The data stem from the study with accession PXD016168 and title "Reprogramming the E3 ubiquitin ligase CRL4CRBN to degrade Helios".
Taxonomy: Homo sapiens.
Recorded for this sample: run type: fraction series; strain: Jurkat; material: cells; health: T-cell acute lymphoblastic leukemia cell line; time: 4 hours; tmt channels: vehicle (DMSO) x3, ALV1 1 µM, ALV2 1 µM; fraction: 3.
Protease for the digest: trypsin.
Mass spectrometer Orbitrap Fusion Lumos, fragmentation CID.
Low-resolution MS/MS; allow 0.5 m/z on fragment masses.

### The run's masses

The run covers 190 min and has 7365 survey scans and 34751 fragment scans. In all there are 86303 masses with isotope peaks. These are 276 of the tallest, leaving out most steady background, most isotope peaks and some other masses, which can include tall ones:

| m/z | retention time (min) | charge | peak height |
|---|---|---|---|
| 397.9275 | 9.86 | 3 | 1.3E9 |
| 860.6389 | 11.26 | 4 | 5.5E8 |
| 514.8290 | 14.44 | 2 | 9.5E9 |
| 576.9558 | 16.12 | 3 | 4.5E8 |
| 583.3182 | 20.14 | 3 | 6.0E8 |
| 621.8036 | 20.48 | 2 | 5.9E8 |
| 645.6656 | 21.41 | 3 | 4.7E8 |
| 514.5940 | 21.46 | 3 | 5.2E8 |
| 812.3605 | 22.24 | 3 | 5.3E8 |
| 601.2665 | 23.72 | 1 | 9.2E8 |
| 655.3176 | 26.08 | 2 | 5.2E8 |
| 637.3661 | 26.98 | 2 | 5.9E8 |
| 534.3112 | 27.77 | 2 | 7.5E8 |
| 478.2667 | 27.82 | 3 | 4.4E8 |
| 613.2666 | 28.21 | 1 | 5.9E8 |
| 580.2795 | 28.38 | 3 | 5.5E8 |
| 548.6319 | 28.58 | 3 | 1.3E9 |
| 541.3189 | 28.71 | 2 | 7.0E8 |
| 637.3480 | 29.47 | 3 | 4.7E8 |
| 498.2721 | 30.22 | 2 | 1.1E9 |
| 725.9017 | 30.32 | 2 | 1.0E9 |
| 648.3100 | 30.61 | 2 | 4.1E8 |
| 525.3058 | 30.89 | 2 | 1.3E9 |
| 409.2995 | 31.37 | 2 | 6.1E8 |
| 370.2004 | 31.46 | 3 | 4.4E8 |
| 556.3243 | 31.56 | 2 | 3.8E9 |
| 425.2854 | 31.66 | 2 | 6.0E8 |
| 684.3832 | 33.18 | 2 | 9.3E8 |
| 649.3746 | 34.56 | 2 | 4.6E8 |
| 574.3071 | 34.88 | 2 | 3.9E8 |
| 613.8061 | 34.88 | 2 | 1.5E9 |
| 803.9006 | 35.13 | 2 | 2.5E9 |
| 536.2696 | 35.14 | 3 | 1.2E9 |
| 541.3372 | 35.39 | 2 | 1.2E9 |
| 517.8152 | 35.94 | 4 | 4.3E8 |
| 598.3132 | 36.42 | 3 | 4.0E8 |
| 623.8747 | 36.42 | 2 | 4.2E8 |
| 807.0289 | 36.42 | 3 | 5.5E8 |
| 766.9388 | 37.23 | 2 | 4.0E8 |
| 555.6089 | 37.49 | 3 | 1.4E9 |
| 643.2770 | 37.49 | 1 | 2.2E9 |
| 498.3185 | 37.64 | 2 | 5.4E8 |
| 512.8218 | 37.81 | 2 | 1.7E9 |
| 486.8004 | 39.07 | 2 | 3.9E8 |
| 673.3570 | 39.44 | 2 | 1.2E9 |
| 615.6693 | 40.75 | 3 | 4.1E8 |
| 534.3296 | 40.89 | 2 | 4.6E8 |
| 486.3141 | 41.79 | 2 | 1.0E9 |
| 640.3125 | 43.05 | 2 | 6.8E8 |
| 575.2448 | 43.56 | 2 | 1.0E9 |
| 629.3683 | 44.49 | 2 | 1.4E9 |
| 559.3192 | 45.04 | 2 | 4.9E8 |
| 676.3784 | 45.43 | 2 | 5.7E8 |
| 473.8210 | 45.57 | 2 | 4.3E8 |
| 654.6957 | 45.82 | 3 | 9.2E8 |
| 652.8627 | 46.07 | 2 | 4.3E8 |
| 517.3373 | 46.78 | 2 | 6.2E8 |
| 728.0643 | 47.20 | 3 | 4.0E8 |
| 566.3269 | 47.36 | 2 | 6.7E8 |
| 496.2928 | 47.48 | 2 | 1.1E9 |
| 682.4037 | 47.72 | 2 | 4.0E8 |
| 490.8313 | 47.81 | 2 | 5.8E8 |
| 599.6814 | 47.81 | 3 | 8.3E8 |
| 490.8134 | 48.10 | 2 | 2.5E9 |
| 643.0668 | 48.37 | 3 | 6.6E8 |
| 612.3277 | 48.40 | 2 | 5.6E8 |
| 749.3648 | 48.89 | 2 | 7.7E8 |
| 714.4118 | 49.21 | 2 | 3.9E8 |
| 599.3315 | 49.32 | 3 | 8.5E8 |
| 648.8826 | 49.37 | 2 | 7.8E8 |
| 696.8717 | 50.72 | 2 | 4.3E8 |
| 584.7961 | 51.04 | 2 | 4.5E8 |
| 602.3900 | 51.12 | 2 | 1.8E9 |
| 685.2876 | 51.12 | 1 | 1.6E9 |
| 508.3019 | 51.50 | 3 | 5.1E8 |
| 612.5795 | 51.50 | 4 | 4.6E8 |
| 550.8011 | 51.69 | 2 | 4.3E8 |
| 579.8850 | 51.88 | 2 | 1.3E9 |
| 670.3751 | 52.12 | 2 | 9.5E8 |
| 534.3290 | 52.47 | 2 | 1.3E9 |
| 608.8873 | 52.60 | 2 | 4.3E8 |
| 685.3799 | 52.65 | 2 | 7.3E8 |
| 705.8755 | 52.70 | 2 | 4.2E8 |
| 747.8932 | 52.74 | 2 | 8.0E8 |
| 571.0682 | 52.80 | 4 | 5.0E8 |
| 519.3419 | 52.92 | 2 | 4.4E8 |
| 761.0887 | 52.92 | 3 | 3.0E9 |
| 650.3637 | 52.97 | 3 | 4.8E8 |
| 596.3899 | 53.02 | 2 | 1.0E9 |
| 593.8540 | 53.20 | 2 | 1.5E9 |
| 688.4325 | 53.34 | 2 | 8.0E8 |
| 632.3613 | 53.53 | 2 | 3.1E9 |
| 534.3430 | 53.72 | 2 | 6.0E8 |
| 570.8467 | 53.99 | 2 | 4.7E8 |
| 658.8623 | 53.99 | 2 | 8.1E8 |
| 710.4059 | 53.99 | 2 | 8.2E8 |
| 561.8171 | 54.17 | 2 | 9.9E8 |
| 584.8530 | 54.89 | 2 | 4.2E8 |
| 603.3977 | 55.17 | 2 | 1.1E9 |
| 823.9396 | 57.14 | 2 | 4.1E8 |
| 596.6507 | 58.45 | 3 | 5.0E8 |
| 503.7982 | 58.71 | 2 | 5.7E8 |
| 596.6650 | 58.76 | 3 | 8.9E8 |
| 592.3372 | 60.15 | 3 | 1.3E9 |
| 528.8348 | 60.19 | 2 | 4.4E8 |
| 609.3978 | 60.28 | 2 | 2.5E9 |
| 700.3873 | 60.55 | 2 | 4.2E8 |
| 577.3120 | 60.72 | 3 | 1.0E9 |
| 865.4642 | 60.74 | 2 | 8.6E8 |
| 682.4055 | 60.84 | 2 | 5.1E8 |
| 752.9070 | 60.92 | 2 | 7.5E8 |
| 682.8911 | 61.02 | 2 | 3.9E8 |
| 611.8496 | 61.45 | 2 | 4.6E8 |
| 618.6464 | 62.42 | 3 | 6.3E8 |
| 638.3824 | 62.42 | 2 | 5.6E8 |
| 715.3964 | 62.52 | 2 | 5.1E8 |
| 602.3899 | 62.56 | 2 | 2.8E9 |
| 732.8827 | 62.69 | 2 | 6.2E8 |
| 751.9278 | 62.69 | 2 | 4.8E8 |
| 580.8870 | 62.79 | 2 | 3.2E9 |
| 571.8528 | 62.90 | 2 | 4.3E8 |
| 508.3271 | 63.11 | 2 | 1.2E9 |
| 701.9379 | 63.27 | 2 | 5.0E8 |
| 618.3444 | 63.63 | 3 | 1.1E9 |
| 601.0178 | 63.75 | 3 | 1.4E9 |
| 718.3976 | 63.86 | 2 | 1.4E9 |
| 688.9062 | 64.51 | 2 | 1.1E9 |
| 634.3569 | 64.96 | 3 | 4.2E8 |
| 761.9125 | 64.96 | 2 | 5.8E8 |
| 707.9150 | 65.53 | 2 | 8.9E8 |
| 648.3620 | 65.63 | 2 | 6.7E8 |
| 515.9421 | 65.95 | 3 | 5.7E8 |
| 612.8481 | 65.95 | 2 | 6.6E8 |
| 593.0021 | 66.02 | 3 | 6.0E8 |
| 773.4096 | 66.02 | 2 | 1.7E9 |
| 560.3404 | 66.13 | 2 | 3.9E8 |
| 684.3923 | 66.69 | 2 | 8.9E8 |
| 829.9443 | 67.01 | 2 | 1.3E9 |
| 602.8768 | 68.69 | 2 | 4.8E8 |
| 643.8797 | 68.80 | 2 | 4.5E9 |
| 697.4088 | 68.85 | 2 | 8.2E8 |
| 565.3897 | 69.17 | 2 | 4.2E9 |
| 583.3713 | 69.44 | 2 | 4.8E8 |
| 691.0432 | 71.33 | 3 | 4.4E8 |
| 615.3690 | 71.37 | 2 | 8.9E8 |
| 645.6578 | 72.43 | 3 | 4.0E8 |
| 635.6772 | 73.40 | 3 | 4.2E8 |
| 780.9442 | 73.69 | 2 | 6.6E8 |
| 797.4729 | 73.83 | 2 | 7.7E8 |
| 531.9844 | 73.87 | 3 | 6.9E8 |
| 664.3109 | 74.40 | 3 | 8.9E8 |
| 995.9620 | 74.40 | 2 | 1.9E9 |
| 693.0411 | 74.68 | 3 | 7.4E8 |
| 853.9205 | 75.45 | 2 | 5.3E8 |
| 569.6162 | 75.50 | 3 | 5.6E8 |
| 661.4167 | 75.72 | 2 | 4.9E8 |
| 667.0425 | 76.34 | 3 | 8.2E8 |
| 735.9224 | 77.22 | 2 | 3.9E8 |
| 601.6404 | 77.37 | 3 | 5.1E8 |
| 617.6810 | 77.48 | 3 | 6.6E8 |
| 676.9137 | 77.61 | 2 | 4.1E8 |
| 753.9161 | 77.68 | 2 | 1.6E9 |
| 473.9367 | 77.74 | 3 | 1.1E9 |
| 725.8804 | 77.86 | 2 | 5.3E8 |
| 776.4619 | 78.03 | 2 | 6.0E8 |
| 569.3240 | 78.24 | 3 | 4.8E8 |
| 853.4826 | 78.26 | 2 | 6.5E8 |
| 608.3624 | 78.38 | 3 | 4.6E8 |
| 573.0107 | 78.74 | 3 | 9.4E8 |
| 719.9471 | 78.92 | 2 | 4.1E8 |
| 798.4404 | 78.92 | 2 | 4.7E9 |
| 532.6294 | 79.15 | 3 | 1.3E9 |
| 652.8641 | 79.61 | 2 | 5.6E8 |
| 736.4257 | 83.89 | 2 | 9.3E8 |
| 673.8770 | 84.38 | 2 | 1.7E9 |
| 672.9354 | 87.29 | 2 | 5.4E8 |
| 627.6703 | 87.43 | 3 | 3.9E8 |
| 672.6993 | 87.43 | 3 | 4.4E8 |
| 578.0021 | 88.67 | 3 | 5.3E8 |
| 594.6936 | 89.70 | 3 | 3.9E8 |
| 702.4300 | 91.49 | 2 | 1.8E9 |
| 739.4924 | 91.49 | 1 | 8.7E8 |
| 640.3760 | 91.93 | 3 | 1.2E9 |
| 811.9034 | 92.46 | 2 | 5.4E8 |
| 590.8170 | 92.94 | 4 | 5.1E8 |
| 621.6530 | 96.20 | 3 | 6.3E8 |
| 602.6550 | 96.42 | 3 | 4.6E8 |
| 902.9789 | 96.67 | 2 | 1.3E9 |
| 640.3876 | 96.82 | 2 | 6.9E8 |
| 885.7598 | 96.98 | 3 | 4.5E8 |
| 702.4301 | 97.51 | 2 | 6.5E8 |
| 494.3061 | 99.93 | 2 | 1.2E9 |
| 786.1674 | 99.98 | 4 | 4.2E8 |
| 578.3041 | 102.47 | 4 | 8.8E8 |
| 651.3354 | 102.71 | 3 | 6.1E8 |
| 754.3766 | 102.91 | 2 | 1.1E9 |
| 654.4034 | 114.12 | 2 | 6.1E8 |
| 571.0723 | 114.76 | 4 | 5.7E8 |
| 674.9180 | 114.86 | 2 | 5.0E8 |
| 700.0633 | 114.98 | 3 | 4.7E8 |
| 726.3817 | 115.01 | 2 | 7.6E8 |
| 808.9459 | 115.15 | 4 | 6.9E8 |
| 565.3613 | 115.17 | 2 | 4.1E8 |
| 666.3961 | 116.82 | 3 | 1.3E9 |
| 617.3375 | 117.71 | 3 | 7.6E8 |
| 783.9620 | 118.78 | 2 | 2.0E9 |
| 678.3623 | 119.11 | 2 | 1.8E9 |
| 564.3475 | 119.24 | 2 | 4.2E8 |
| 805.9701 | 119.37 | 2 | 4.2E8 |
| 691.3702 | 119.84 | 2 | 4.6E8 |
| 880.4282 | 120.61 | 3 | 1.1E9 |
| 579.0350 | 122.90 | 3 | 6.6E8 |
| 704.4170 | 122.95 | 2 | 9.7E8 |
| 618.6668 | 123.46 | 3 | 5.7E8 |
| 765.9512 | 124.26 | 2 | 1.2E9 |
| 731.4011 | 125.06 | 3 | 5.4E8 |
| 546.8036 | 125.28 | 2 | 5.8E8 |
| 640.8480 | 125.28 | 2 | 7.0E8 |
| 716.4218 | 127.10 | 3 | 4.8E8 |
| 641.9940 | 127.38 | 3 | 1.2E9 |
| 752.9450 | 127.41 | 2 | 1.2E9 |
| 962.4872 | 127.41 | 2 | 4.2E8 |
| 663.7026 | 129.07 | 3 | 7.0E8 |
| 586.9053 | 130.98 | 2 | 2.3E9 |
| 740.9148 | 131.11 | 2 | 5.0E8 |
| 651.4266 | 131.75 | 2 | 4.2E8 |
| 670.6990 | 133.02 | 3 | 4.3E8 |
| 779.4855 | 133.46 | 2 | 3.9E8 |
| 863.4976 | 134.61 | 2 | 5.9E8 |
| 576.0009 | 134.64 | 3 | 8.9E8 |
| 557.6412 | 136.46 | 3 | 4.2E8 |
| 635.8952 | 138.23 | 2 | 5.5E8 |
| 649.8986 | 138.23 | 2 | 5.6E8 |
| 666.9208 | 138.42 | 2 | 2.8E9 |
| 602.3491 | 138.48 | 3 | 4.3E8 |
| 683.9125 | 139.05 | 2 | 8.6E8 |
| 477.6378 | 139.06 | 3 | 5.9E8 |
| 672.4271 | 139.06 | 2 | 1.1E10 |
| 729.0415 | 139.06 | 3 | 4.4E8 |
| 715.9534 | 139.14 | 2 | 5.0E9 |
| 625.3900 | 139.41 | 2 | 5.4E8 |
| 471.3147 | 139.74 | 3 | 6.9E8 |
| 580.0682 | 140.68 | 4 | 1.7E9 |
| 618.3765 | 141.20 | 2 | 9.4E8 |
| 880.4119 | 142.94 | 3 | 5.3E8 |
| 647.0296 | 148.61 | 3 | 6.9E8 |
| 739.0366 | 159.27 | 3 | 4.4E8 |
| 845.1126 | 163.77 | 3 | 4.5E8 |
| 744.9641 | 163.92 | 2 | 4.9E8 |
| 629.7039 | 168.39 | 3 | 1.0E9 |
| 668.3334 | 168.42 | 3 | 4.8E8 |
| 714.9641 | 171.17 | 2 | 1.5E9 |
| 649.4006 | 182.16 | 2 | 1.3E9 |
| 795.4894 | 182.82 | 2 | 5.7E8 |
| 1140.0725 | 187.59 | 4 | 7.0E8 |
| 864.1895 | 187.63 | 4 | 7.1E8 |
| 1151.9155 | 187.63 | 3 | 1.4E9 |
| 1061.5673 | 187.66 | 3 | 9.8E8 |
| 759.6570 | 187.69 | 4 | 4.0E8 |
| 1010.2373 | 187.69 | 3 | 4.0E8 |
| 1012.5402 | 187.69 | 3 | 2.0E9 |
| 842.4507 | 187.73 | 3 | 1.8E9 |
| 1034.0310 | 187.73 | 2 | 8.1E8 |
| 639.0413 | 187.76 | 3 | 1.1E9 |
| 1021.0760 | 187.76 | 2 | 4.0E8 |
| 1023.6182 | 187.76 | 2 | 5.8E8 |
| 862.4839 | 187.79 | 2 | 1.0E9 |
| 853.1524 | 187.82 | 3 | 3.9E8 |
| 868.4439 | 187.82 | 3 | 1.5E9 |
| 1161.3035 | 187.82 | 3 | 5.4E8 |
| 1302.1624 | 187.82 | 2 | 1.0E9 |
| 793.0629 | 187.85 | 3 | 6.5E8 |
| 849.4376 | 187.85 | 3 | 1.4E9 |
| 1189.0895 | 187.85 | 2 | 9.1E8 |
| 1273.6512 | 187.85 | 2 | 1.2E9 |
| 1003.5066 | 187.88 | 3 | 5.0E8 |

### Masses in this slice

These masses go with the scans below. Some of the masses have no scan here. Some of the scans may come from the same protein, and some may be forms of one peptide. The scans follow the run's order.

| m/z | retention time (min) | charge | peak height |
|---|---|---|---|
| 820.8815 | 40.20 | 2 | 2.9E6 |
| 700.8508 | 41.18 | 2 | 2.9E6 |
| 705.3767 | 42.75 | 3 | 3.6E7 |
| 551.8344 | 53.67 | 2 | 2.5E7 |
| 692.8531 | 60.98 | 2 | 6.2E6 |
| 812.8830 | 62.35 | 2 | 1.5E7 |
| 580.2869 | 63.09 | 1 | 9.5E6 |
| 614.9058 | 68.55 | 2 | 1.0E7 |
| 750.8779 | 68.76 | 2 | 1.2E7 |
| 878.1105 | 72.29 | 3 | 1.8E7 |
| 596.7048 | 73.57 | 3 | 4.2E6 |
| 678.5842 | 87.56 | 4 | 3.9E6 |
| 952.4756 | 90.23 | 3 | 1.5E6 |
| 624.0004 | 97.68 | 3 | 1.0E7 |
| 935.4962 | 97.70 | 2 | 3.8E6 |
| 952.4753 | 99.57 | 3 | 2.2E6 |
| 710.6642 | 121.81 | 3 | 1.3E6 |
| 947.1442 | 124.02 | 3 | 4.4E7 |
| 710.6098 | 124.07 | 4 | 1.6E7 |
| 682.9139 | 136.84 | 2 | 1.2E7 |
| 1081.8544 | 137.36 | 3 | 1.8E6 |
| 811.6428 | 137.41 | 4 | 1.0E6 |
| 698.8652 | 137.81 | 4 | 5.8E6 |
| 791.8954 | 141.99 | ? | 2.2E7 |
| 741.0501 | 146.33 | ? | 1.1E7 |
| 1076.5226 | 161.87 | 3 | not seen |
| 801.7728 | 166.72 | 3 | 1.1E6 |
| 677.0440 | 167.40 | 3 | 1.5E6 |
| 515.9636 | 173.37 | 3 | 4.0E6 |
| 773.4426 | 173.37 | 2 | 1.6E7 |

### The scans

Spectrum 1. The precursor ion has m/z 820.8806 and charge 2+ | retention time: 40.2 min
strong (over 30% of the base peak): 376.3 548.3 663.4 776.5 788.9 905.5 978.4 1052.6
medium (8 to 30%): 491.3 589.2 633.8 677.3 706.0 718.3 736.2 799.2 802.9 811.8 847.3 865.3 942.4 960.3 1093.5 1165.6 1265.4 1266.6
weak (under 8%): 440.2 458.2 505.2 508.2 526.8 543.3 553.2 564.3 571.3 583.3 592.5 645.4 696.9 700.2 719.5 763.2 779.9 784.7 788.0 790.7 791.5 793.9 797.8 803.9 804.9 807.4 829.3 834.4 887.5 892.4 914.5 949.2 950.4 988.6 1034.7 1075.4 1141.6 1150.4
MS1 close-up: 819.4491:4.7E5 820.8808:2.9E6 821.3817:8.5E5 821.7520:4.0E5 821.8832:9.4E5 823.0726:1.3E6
Match: DDGSTLM(+15.99)EIDGDK(+229.16) (confidence 99%)
Marked peaks:
663.4	y4
1052.6	y7
905.5	y6
548.3	y3
776.5	y5
376.3	y1
978.4	b9
1165.6	y8
1093.5	b10
1265.4	b12
706.0	y11^2+
811.8	prec-H2O^2+
960.3	b9-H2O
736.2	b7
865.3	b8
589.2	b6
633.8	y9^2+
847.3	b8-H2O
491.3	y2
718.3	b7-H2O
677.3	y10^2+
571.3	b6-H2O
887.5	y6-H2O
583.3	y8^2+
645.4	y4-H2O
526.8	y7^2+
458.2	b5-H2O
1075.4	b10-H2O
950.4	a9
1150.4	b11
719.5	b7-H2O isotope

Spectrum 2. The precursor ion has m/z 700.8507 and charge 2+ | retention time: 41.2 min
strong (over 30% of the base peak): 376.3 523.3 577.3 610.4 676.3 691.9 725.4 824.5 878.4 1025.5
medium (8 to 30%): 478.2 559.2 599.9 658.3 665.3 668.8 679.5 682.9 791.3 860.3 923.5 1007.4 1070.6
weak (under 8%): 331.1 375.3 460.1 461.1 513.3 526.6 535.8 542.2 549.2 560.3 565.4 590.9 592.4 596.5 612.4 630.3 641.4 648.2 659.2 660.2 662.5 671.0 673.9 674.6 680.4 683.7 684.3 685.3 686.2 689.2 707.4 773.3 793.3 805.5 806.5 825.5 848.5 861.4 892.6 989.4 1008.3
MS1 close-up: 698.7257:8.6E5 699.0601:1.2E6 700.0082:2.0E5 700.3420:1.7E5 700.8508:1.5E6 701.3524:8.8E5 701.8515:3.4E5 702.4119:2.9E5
Match: DSQM(+15.99)VVDSFK(+229.16) (confidence 99%)
Marked peaks:
725.4	y4
824.5	y5
376.3	y1
676.3	b6
523.3	y2
577.3	b5
1025.5	b9
610.4	y3
691.9	prec-H2O^2+
878.4	b8
923.5	y6
1007.4	b9-H2O
599.9	y8^2+
791.3	b7
658.3	b6-H2O
478.2	b4
1070.6	y7
559.2	b5-H2O
860.3	b8-H2O
549.2	a5
707.4	y4-H2O
460.1	b4-H2O
825.5	y5 isotope
806.5	y5-H2O
773.3	b7-H2O
592.4	y3-H2O
331.1	b3

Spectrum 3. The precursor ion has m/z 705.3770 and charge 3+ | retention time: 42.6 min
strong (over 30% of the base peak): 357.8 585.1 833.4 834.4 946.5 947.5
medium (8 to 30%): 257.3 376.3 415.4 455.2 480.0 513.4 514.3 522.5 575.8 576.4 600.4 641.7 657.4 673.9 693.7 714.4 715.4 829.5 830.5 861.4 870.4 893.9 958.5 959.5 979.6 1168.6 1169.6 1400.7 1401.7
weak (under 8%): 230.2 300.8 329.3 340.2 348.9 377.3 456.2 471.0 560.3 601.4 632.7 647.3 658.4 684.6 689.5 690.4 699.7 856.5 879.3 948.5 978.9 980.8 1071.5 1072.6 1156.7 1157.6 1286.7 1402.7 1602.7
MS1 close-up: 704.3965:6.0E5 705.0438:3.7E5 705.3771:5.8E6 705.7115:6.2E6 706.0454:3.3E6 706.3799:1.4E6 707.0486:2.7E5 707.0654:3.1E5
Match: (+229.16)-VSGSSGELPLEDGGSHK(+229.16) (confidence 99%)
Marked peaks:
585.1	y9^2+
946.5	b8
833.4	b7
357.8	y5^2+ or y8^3+
376.3	y1
513.4	y2
829.5	y6
641.7	y10^2+
714.4	y5
415.4	y6^2+
1168.6	y9
830.5	y6 isotope
522.5	b9^2+
575.8	y9-H2O^2+
455.2	b3-H2O
257.3	y2^2+
893.9	y16^2+
958.5	y7
480.0	y7^2+
514.3	y2 isotope
600.4	y3
715.4	y5 isotope
1400.7	b12
657.4	y4
699.7	prec-H2O^3+
329.3	b1
300.8	y3^2+
647.3	b5
377.3	y1 isotope
560.3	b4
456.2	b3-H2O isotope
601.4	y3 isotope
658.4	y4 isotope
1071.5	y8
1156.7	b10

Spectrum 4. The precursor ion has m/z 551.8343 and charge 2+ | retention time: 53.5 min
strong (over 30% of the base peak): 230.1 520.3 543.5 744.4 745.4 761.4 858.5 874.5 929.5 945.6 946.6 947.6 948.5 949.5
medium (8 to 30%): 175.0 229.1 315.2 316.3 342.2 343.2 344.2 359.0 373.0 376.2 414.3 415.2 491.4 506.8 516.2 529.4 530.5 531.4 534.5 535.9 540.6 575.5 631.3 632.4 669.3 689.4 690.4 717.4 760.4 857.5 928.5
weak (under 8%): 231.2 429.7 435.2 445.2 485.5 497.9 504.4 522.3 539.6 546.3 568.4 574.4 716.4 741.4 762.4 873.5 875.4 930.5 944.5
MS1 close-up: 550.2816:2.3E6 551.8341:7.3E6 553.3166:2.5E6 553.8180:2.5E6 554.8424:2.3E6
Match: (+229.16)-LAC(+57.02)GIIAR (confidence 99%)
Marked peaks:
744.4	b5
760.4	y7
343.2	b1
857.5	b6
529.4	y5
631.3	b4
315.2	a1
175.0	y1
928.5	b7
414.3	b2
689.4	y6
229.1	y2-NH3
342.2	y3-NH3
546.3	a3
716.4	a5
574.4	b3

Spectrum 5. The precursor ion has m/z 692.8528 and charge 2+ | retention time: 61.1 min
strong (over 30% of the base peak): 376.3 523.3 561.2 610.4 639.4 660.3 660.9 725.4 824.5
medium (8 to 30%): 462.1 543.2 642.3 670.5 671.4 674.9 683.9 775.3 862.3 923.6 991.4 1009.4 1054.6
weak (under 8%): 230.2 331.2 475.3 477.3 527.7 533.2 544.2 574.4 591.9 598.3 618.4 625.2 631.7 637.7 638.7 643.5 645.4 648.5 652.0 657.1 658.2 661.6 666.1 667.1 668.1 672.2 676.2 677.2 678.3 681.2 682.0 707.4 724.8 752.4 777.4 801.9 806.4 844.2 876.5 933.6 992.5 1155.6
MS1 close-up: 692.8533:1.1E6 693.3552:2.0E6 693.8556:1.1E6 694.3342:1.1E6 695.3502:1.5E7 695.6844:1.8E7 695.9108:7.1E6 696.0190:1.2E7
Relative to scan 2, this peptide measures about 16.00 Da lighter. Shared peaks include that scan's b3, y1, y2, y3, y4, y5 and y6. Shifted by that mass: scan 2's b4 to 462.1, b5 to 561.2, b6 to 660.3, b7 to 775.3, b8 to 862.3.
Match: DSQMVVDSFK(+229.16) (confidence 99%)
Marked peaks:
824.5	y5
725.4	y4
561.2	b5
376.3	y1
660.3	b6
523.3	y2
610.4	y3
923.6	y6
1009.4	b9
862.3	b8
683.9	prec-H2O^2+
991.4	b9-H2O
462.1	b4
775.3	b7
543.2	b5-H2O
1054.6	y7
642.3	b6-H2O
591.9	y8^2+
331.2	b3
806.4	y5-H2O
533.2	a5
707.4	y4-H2O

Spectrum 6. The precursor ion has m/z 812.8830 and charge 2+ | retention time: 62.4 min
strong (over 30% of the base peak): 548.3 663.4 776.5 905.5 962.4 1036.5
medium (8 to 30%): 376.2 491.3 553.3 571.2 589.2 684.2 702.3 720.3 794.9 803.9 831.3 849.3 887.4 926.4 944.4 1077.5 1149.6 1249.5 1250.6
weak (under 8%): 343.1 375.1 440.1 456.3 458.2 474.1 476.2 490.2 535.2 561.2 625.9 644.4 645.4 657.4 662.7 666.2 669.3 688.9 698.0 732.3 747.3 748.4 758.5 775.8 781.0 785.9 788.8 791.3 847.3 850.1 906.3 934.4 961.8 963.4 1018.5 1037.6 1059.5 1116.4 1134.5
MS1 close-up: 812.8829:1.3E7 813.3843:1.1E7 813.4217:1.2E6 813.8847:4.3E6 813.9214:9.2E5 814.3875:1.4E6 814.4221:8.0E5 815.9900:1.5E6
Relative to scan 1, this peptide measures about 16.00 Da lighter. Recurring here: scan 1's b6, y1, y2, y3, y4, y5 and y6. Shifted by that mass: scan 1's b7 to 720.3, b8 to 849.3, b9 to 962.4, b10 to 1077.5, b11 to 1134.5.
Match: DDGSTLMEIDGDK(+229.16) (confidence 99%)
Marked peaks:
663.4	y4
1036.5	y7
905.5	y6
776.5	y5
548.3	y3
962.4	b9
1077.5	b10
720.3	b7
376.2	y1
849.3	b8
1149.6	y8
589.2	b6
1249.5	b12
571.2	b6-H2O
944.4	b9-H2O
831.3	b8-H2O
803.9	prec-H2O^2+
702.3	b7-H2O
491.3	y2
1250.6	y9
887.4	y6-H2O
698.0	y11^2+
625.9	y9^2+
1134.5	b11
458.2	b5-H2O
1059.5	b10-H2O
1018.5	y7-H2O
1037.6	y7 isotope
906.3	y6 isotope
645.4	y4-H2O
669.3	y10^2+
476.2	b5
934.4	a9
375.1	b4
561.2	a6
963.4	b9 isotope
758.5	y5-H2O
1116.4	b11-H2O

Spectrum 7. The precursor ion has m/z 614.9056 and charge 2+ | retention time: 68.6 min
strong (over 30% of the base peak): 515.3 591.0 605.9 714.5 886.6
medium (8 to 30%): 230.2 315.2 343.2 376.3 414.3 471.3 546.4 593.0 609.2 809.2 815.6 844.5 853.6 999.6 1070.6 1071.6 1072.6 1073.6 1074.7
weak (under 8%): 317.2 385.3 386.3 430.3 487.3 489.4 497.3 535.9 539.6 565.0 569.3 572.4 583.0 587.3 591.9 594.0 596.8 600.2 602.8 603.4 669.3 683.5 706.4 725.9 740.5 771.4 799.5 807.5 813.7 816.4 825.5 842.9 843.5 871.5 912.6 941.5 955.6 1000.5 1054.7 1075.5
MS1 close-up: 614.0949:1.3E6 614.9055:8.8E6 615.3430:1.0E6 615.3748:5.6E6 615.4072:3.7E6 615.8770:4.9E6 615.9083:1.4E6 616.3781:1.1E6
Match: (+229.16)-LATPAGLK(+229.16) (confidence 99%)
Marked peaks:
714.5	y5
515.3	b3
886.6	y7
605.9	prec-H2O^2+
815.6	y6
414.3	b2
343.2	b1
376.3	y1
853.6	b7
471.3	y2-H2O
546.4	y3
315.2	a1
487.3	a3
489.4	y2
740.5	b6
683.5	b5
497.3	b3-H2O
386.3	a2
825.5	a7
816.4	y6 isotope

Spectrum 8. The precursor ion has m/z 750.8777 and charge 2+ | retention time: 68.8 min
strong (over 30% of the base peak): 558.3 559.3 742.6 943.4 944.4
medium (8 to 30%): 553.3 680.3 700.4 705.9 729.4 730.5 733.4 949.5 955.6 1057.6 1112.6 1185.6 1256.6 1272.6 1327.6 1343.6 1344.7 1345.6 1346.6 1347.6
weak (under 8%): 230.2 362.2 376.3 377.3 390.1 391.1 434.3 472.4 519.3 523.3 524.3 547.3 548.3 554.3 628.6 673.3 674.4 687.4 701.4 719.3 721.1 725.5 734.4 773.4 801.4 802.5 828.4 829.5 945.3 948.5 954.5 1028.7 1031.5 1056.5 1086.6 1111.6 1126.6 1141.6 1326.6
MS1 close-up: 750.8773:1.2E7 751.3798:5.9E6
Match: (+229.16)-C(+57.02)YFQDLQAAR (confidence 99%)
Marked peaks:
558.3	y5
943.4	b5
553.3	b2
700.4	b3
362.2	a1
673.3	y6
390.1	b1
1111.6	y9
1326.6	b9
828.4	b4
554.3	b2 isotope
1056.5	b6
948.5	y8
674.4	y6 isotope
801.4	y7

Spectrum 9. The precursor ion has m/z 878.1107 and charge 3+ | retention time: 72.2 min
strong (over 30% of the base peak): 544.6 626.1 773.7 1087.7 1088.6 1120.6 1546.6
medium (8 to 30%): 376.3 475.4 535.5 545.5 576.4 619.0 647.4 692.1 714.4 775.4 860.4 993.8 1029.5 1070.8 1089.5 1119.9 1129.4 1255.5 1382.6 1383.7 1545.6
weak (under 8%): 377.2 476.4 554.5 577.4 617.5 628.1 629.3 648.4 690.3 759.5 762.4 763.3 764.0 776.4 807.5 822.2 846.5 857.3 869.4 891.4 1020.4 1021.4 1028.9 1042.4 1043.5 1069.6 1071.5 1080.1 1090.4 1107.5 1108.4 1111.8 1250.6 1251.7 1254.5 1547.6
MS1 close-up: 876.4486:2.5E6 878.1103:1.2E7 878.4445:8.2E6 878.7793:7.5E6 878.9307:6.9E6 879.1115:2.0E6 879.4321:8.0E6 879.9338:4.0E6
Match: (+229.16)-GSSSVDEESFQYPSQQATVK(+229.16) (confidence 99%)
Marked peaks:
773.7	b12^2+
1087.7	y8
1088.6	y8 isotope
544.6	y8^2+
626.1	y9^2+
619.0	b10-H2O^2+
376.3	y1
1545.6	b12
1382.6	b11
576.4	y3
647.4	y4 or b5
1383.7	b11 isotope
993.8	y15^2+ or b16^2+
775.4	y5
1129.4	b19^2+
475.4	y2
1119.9	b19-H2O^2+
692.1	b11^2+
1020.4	b8
1107.5	b9
377.2	y1 isotope
1254.5	b10
1108.4	b9 isotope
1250.6	y9
1028.9	b17^2+
776.4	y5 isotope
577.4	y3 isotope
1069.6	y8-H2O
763.3	y11^2+
891.4	b7
476.4	y2 isotope
762.4	b6

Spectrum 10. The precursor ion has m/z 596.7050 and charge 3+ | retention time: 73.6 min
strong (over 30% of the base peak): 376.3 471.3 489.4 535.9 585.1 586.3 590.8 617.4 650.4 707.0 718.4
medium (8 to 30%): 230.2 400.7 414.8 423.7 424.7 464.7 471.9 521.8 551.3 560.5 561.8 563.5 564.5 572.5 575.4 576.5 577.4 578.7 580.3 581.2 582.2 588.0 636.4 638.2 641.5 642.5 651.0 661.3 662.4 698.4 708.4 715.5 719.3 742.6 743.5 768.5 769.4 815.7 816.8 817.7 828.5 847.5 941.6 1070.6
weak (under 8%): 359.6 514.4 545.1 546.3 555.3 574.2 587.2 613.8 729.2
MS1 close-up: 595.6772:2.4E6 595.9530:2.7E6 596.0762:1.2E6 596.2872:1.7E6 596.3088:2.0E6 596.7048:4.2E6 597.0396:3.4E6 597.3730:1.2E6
Match: (+229.16)-RETVLIETQLK(+229.16) (confidence 99%)
Marked peaks:
535.9	b7^2+
590.8	prec-H2O^3+
489.4	y2
650.4	b9^2+
376.3	y1
707.0	b10^2+
718.4	y4
471.3	b6^2+
586.3	b8^2+
617.4	y3
641.5	b9-H2O^2+
847.5	y5
577.4	b8-H2O^2+
414.8	b5^2+
828.5	b5
1070.6	b7
941.6	b6
719.3	y4 isotope
715.5	b4
359.6	y4^2+

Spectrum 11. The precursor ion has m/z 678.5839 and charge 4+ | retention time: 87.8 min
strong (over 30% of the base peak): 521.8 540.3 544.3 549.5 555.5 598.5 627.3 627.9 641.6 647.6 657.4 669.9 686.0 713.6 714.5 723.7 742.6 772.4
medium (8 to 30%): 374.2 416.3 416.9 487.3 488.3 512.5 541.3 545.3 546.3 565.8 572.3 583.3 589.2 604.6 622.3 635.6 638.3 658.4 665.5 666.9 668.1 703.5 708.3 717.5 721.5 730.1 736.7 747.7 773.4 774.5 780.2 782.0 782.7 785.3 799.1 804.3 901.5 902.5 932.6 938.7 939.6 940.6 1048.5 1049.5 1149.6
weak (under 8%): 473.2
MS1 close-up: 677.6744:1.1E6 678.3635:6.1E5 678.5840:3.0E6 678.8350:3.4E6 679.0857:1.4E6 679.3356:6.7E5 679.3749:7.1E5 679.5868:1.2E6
Match: (+229.16)-K(+229.16)EDC(+57.02)FDGDHTFEDIGLAAGR (confidence 99%)
Marked peaks:
686.0	b13^3+
555.5	b10^3+
713.6	b8^2+
544.3	y6
647.6	b12^3+
742.6	b15^3+
627.3	b6^2+
657.4	y7
723.7	b14^3+
772.4	y8
901.5	y9
545.3	y6 isotope
416.3	b3^2+
730.1	y14^2+
782.0	b9^2+
902.5	y9 isotope
1048.5	y10
773.4	y8 isotope
658.4	y7 isotope
487.3	y5
374.2	y4
1149.6	y11

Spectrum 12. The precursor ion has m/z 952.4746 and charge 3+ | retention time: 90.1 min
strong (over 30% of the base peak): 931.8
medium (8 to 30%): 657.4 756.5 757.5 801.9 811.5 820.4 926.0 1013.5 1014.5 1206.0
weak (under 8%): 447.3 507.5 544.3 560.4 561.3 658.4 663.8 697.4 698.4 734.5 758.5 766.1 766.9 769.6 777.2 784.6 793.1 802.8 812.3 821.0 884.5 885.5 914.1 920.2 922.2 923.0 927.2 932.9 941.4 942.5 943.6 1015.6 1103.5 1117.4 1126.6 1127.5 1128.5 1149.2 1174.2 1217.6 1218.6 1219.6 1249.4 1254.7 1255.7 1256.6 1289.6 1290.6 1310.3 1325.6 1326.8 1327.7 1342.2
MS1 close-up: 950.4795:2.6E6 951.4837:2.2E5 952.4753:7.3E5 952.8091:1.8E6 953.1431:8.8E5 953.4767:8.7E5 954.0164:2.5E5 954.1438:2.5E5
Match: (+229.16)-ENALVQM(+15.99)ADANQAQLAMNHLSGQR (confidence 99%)
Marked peaks:
756.5	b5
801.9	b13^2+
811.5	y7
1013.5	y9
757.5	b5 isotope
820.4	y15^2+
657.4	b4
1126.6	y10
1217.6	b9
812.3	y7 isotope
447.3	y4
884.5	b6
942.5	y8
697.4	y6
560.4	y5
658.4	b4 isotope
1254.7	y11
544.3	b3
784.6	y14^2+

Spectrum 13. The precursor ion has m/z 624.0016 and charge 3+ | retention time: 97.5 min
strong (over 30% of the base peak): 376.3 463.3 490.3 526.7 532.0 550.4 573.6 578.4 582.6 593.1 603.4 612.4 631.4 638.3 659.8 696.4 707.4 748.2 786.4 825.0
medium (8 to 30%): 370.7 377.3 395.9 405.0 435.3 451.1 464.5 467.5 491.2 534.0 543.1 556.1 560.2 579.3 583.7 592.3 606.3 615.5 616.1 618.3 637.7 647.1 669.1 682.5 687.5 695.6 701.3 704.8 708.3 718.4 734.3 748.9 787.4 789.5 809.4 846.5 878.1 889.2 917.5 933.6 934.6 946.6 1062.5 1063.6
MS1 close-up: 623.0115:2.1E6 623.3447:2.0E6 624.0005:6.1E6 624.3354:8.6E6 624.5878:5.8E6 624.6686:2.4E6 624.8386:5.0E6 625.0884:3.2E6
Match: (+229.16)-QLSEVFETEDSK(+229.16) (confidence 99%)
Marked peaks:
376.3	y1
578.4	y3
582.6	b8^2+
707.4	y4
463.3	y2
786.4	b5
532.0	b7^2+
579.3	y3 isotope
467.5	b6^2+
647.1	b9^2+
704.8	b10^2+
1062.5	b7
687.5	b4
377.3	y1 isotope
708.3	y4 isotope
618.3	prec-H2O^3+
592.3	y8^2+
933.6	b6

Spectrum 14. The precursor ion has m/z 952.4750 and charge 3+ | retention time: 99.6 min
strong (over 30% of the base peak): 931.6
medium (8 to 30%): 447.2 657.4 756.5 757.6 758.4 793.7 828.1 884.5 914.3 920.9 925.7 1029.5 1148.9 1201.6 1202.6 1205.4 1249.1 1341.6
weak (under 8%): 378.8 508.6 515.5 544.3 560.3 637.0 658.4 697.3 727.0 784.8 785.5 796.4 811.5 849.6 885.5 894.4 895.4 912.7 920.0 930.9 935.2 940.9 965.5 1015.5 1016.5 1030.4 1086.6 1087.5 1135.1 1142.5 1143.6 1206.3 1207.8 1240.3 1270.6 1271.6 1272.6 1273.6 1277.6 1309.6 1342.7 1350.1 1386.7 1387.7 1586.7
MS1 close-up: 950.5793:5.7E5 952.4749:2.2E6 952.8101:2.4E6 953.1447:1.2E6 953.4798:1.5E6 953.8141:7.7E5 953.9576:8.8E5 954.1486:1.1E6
The same precursor as scan 12, but 9 min later. A modification may sit on another residue here, which would move the fragments between the two sites. The peaks in common include scan 12's b3, b4, b5, b6, y4, y5, y6 and y7.
Match: (+229.16)-ENALVQMADANQAQLAM(+15.99)NHLSGQR (confidence 99%)
Marked peaks:
793.7	b13^2+
1341.6	y12
756.5	b5
920.9	y17^2+
1201.6	b9
884.5	b6
828.1	y15^2+
1029.5	y9
1249.1	y23^2+ or b21^2+
914.3	b15^2+
1202.6	b9 isotope
657.4	b4
758.4	b12^2+
447.2	y4
1205.4	b20^2+
1148.9	b19^2+
1270.6	y11
697.3	y6
811.5	y7
560.3	y5
1342.7	y12 isotope
1271.6	y11 isotope
1015.5	b7
1142.5	y10
1086.6	b8
1030.4	y9 isotope
1087.5	b8 isotope
1143.6	y10 isotope
544.3	b3
1016.5	b7 isotope
1386.7	b11
1387.7	b11 isotope
658.4	b4 isotope

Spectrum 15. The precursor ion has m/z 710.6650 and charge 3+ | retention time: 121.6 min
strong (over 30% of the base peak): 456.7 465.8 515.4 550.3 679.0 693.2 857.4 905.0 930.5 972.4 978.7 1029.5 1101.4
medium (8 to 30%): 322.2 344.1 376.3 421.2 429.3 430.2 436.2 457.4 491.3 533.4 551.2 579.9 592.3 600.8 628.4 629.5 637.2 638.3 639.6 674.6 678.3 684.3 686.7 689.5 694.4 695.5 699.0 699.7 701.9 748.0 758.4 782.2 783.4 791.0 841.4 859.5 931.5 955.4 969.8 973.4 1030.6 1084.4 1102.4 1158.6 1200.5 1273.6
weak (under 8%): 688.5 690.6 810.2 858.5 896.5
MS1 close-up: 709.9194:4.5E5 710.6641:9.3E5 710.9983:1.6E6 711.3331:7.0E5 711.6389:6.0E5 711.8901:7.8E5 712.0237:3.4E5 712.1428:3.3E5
Match: (+229.16)-LNGDETAVEDFC(+57.02)NNFR (confidence 99%)
Marked peaks:
930.5	b7
515.4	b8^2+
978.7	b15^2+
465.8	b7^2+
972.4	y7
1101.4	y8
550.3	y4
1029.5	b8
905.0	b14^2+
857.4	y6
579.9	b9^2+
859.5	b6
600.8	y9^2+
322.2	y2
701.9	b11-H2O^2+
758.4	b5
1084.4	y8-NH3
841.4	b6-H2O
931.5	b7 isotope
436.2	y3
1273.6	b10
973.4	y7 isotope
791.0	b12^2+
1102.4	y8 isotope
457.4	b2
1158.6	b9
1200.5	y9
955.4	y7-NH3
1030.6	b8 isotope
686.7	y11^2+
429.3	a2 or y6^2+
858.5	y6 isotope

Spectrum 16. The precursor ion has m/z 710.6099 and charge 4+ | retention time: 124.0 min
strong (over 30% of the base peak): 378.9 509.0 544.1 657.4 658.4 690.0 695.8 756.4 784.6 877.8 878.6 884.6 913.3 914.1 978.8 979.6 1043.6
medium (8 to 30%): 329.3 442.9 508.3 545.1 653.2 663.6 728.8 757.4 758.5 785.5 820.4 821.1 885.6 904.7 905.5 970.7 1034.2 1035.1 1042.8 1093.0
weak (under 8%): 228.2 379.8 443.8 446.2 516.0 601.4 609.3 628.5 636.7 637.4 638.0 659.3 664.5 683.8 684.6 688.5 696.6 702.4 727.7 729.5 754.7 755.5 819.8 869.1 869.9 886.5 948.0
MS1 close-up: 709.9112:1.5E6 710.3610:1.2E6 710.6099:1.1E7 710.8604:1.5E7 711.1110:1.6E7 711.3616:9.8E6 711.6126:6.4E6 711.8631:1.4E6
Against scan 12, this peptide measures about 15.99 Da lighter. The peaks in common include scan 12's b4, b5, b6, y14^2+ and y15^2+.
Match: (+229.16)-ENALVQMADANQAQLAMNHLSGQR (confidence 90%)
Marked peaks:
914.1	b15^2+
913.3	y17^2+
877.8	y16^2+
657.4	b4
978.8	y18^2+
544.1	b3 or b8^2+
756.4	b5
784.6	y14^2+
658.4	b4 isotope
884.6	b6
442.9	y12^3+ or b6^2+
508.3	b7^2+
757.4	b5 isotope
1042.8	y19^2+
820.4	y15^2+
663.6	y12^2+
728.8	y20^3+
329.3	b4^2+
727.7	y13^2+

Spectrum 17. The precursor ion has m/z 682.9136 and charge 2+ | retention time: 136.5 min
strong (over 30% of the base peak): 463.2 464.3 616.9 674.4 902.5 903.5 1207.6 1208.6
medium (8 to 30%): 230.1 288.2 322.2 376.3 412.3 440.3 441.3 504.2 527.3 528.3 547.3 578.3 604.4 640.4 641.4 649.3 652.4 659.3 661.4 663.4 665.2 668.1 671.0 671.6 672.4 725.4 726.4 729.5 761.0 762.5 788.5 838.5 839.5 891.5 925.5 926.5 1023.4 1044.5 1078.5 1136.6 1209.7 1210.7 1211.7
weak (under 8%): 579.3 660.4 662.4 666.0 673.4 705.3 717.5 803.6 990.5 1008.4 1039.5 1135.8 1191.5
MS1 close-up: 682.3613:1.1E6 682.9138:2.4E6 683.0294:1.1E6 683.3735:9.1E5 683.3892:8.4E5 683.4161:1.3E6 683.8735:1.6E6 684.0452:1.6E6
Match: (+229.16)-PLSLFDSK(+229.16) (confidence 99%)
Marked peaks:
463.2	y2
902.5	b6
376.3	y1
527.3	b3
725.4	y4
440.3	b2
640.4	b4
578.3	y3
925.5	y6
838.5	y5
412.3	a2

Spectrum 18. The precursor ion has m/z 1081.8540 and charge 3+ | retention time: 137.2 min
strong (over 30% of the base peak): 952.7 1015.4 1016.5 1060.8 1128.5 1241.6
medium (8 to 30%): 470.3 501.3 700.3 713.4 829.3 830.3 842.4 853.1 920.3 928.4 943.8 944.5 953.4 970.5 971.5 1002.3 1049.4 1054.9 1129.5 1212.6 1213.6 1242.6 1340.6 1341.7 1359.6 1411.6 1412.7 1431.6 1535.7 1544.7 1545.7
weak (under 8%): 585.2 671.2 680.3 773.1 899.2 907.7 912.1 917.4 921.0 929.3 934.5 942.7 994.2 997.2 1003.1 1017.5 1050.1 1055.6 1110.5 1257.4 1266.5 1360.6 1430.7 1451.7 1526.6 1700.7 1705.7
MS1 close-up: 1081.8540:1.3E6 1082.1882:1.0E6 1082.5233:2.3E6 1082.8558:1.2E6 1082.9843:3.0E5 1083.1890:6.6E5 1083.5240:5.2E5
Match: (+229.16)-LGTPDEQLEM(+15.99)ANC(+57.02)QAVILSVEDDTGHR (confidence 99%)
Marked peaks:
952.7	b15^2+
1015.4	y9
1241.6	y11
1128.5	y10
1242.6	y11 isotope
1129.5	y10 isotope
1212.6	b9
829.3	y7
970.5	b7
853.1	b13^2+
1340.6	y12
1213.6	b9 isotope
1544.7	b12
501.3	b3
470.3	y4
1002.3	b16^2+
928.4	y8
1535.7	b26^2+
1049.4	b17-H2O^2+
1412.7	b11-H2O
1545.7	b12 isotope
830.3	y7 isotope
1359.6	b10
700.3	y6
842.4	b6
1411.6	y13
713.4	b5
971.5	b7 isotope
1360.6	b10 isotope
1430.7	b11
585.2	y5
1266.5	y22^2+
1055.6	a8
929.3	y8 isotope
1110.5	y10-H2O
917.4	b14^2+
680.3	b10^2+

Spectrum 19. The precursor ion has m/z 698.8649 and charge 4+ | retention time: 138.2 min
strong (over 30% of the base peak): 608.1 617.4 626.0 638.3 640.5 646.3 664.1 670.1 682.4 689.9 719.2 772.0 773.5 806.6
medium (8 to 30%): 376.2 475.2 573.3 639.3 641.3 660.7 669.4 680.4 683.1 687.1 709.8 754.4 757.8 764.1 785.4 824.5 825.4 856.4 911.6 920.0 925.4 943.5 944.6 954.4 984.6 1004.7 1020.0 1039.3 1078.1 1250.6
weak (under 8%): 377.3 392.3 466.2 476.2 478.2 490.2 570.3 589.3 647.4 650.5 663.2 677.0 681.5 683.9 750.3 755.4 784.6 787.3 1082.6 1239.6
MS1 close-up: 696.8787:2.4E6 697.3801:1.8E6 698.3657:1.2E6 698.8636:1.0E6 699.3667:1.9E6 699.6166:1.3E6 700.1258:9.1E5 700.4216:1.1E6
Match: (+229.16)-TFYIAEQVSHHPPISAFYVSNR (confidence 99%)
Marked peaks:
772.0	b11^2+
626.0	y11^2+
773.5	b18^3+
638.3	y5
719.2	b17^3+
646.3	b15^3+
670.1	b16^3+
806.6	y14^2+
475.2	y4
785.4	y6
856.4	y7
376.2	y3
943.5	y8
1004.7	b16^2+
680.4	y18^3+
825.4	b5
1078.1	b17^2+
984.6	y17^2+
1020.0	y18^2+
1250.6	y11 or b9-H2O
639.3	y5 isotope
954.4	b6
944.6	y8 isotope
925.4	b14^2+ or y8-H2O
920.0	y16^2+
478.2	b2
476.2	y4 isotope
377.3	y3 isotope
1082.6	b7

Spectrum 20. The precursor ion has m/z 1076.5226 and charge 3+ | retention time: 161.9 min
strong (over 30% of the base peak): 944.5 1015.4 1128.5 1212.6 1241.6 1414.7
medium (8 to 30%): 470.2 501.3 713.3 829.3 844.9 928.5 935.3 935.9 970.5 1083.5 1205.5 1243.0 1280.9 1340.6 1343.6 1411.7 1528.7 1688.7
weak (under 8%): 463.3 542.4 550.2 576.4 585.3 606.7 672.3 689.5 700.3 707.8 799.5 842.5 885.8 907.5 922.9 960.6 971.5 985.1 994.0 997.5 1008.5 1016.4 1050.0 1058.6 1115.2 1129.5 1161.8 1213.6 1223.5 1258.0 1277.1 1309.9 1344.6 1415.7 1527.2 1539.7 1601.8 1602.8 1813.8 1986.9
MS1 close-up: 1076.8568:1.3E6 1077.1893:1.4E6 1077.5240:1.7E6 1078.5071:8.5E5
Against scan 18, this peptide measures about 15.99 Da lighter. Shared peaks include that scan's y6, y7, y8, y9, y10, y11, y12 and y13. Moved by the same mass, divided by the ion's charge: that scan's b10 to 1343.6, b12 to 1528.7, b13^2+ to 844.9, b15^2+ to 944.5, b16^2+ to 994.0.
Match: (+229.16)-LGTPDEQLEMANC(+57.02)QAVILSVEDDTGHR (confidence 99%)
Marked peaks:
944.5	b15^2+
1015.4	y9
1241.6	y11
1128.5	y10
1212.6	b9
1414.7	b11 or y25^2+
829.3	y7
1343.6	b10
1340.6	y12
844.9	b13^2+
970.5	b7
1528.7	b12
928.5	y8
1411.7	y13
501.3	b3
470.2	y4
1083.5	b8
935.3	b15-H2O^2+
713.3	b5
1688.7	b13
1539.7	y14
907.5	y16^2+
994.0	b16^2+
1527.2	b26^2+
585.3	y5
700.3	y6
1213.6	b9 isotope
1016.4	y9 isotope
1986.9	b16
985.1	b16-H2O^2+
842.5	b6
971.5	b7 isotope
1258.0	y22^2+
1008.5	y18^2+
1344.6	b10 isotope
997.5	y9-H2O
1813.8	y16
1223.5	y11-H2O

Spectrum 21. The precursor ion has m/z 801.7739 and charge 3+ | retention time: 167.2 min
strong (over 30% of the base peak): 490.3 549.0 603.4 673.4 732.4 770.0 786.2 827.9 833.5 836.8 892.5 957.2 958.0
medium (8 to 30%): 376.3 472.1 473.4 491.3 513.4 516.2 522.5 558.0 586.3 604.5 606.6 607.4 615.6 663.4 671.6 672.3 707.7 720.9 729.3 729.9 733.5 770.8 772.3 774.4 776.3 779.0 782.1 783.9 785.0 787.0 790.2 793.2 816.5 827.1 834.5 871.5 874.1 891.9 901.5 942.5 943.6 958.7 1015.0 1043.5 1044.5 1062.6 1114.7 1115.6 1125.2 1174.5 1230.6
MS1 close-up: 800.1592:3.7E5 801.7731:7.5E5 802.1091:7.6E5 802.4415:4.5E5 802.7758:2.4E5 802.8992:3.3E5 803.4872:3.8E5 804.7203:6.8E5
Match: (+229.16)-QALEEAATADLDITEINK(+229.16) (confidence 99%)
Marked peaks:
490.3	y2
786.2	b13^2+
958.0	b16^2+
603.4	y3
836.8	b14^2+
549.0	b9-H2O^2+
833.5	y5
732.4	y4
491.3	y2 isotope
376.3	y1
729.9	b12^2+
558.0	b9^2+
942.5	b7
604.5	y3 isotope
615.6	b10^2+
1114.7	b9
816.5	y5-NH3
1043.5	b8
733.5	y4 isotope
871.5	b6
1174.5	y8

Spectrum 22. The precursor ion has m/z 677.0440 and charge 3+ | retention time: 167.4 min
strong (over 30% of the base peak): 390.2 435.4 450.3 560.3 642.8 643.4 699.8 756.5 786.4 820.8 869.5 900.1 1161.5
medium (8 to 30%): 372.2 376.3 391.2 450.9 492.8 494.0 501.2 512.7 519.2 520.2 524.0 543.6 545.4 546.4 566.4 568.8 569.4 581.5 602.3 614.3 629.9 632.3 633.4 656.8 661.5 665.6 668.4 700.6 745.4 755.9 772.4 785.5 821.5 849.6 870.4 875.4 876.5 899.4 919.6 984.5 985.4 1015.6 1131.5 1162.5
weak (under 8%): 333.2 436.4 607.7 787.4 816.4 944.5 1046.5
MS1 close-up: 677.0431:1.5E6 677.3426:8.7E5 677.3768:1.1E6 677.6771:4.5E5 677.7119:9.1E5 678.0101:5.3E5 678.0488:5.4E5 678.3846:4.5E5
Match: (+229.16)-TTLPSQEVQALLEGTGR (confidence 90%)
Marked peaks:
699.8	b11^2+
820.8	b13^2+
390.2	y4
642.8	b10^2+
543.6	b8^2+
519.2	y5
899.4	b15^2+
545.4	b3
632.3	y6
755.9	b12^2+
372.2	y4-H2O
501.2	y5-H2O
520.2	y5 isotope
391.2	y4 isotope
745.4	y7
546.4	b3 isotope
333.2	y3
944.5	y9
816.4	y8
607.7	b9^2+

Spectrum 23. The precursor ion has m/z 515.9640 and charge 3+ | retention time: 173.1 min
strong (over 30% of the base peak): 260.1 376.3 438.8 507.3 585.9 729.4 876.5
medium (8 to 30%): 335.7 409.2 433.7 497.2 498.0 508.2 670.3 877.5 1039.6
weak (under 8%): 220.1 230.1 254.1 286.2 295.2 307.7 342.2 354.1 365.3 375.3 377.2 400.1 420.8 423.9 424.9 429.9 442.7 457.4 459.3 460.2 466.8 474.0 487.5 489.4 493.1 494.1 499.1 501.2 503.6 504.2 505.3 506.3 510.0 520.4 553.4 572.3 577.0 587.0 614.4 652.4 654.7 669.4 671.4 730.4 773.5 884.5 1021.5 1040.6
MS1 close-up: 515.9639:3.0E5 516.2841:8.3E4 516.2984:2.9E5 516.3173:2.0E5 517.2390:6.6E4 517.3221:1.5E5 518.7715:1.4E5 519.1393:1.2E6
Match: (+229.16)-SALLDFYMK(+229.16) (confidence 99%)
Marked peaks:
507.3	y2
376.3	y1
876.5	b6
585.9	b8^2+
438.8	b6^2+
729.4	b5
670.3	y3
335.7	y3^2+
1039.6	b7
877.5	b6 isotope
508.2	y2 isotope
409.2	y4^2+
501.2	b3
365.3	b5^2+
520.4	b7^2+
730.4	b5 isotope
377.2	y1 isotope
254.1	y2^2+
614.4	b4
510.0	prec-H2O^3+
1040.6	b7 isotope
671.4	y3 isotope
466.8	y5^2+
489.4	y2-H2O

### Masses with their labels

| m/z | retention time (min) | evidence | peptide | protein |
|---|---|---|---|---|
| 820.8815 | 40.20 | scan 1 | DDGSTLM(+15.99)EIDGDK(+229.16) | ACTL6A |
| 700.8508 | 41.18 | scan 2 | DSQM(+15.99)VVDSFK(+229.16) | FNBP1L |
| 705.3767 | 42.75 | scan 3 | (+229.16)-VSGSSGELPLEDGGSHK(+229.16) | HMGXB4 |
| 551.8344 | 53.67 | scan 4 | (+229.16)-LAC(+57.02)GIIAR | CCS |
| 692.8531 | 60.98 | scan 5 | DSQMVVDSFK(+229.16) | FNBP1L |
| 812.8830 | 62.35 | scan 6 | DDGSTLMEIDGDK(+229.16) | ACTL6A |
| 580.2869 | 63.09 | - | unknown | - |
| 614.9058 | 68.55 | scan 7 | (+229.16)-LATPAGLK(+229.16) | POLD3 |
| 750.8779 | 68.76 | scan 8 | (+229.16)-C(+57.02)YFQDLQAAR | RAB3GAP2 |
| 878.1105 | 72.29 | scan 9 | (+229.16)-GSSSVDEESFQYPSQQATVK(+229.16) | HMGXB4 |
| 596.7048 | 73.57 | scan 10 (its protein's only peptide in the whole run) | (+229.16)-RETVLIETQLK(+229.16) | C8orf76 (or a close relative) (rests on one peptide) |
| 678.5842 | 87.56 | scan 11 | (+229.16)-K(+229.16)EDC(+57.02)FDGDHTFEDIGLAAGR | HMGXB4 |
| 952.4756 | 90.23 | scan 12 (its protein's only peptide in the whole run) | (+229.16)-ENALVQM(+15.99)ADANQAQLAMNHLSGQR | PTBP3 (rests on one peptide) |
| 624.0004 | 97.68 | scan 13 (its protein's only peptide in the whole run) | (+229.16)-QLSEVFETEDSK(+229.16) | CDCA3 (rests on one peptide) |
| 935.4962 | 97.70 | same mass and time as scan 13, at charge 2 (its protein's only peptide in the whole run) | (+229.16)-QLSEVFETEDSK(+229.16) | CDCA3 (rests on one peptide) |
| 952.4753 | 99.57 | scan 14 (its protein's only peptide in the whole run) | (+229.16)-ENALVQMADANQAQLAM(+15.99)NHLSGQR | PTBP3 (rests on one peptide) |
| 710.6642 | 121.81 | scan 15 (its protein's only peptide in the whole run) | (+229.16)-LNGDETAVEDFC(+57.02)NNFR | JRKL (rests on one peptide) |
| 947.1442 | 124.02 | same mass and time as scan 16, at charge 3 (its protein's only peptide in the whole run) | (+229.16)-ENALVQMADANQAQLAMNHLSGQR | PTBP3 (rests on one peptide) |
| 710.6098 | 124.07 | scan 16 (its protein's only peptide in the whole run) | (+229.16)-ENALVQMADANQAQLAMNHLSGQR | PTBP3 (rests on one peptide) |
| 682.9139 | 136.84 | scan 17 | (+229.16)-PLSLFDSK(+229.16) | RAB3GAP2 |
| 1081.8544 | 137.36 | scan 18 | (+229.16)-LGTPDEQLEM(+15.99)ANC(+57.02)QAVILSVEDDTGHR | GCN1 |
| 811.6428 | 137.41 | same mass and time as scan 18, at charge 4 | (+229.16)-LGTPDEQLEM(+15.99)ANC(+57.02)QAVILSVEDDTGHR | GCN1 |
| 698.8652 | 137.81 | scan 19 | (+229.16)-TFYIAEQVSHHPPISAFYVSNR | OSBPL8 |
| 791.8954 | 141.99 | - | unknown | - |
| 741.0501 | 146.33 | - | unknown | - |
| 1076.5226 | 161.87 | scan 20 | (+229.16)-LGTPDEQLEMANC(+57.02)QAVILSVEDDTGHR | GCN1 |
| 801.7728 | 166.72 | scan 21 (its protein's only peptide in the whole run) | (+229.16)-QALEEAATADLDITEINK(+229.16) | CDCA8 (rests on one peptide) |
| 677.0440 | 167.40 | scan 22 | (+229.16)-TTLPSQEVQALLEGTGR | CCS |
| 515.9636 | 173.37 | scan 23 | (+229.16)-SALLDFYMK(+229.16) | GCN1 |
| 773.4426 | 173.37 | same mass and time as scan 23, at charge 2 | (+229.16)-SALLDFYMK(+229.16) | GCN1 |

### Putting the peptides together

- Scans 3, 9 and 11: 3 peptides of HMG domain-containing protein 4 (HMGXB4, Q9UGU5). These scans cover residues 9-28, 152-168 and 202-221 of its 601 residues.
- Scans 4 and 22: 2 peptides of Copper chaperone for superoxide dismutase (CCS, O14618). These scans cover residues 55-71 and 225-232 of its 274 residues.
- Scans 8 and 17: 2 peptides of Rab3 GTPase-activating protein non-catalytic subunit (RAB3GAP2, Q9H2M9). These scans cover residues 9-18 and 1178-1185 of its 1393 residues.
- Scans 18, 20 and 23: 2 peptides of Stalled ribosome sensor GCN1 (GCN1, Q92616). These scans cover residues 221-229 and 2124-2150 of its 2671 residues.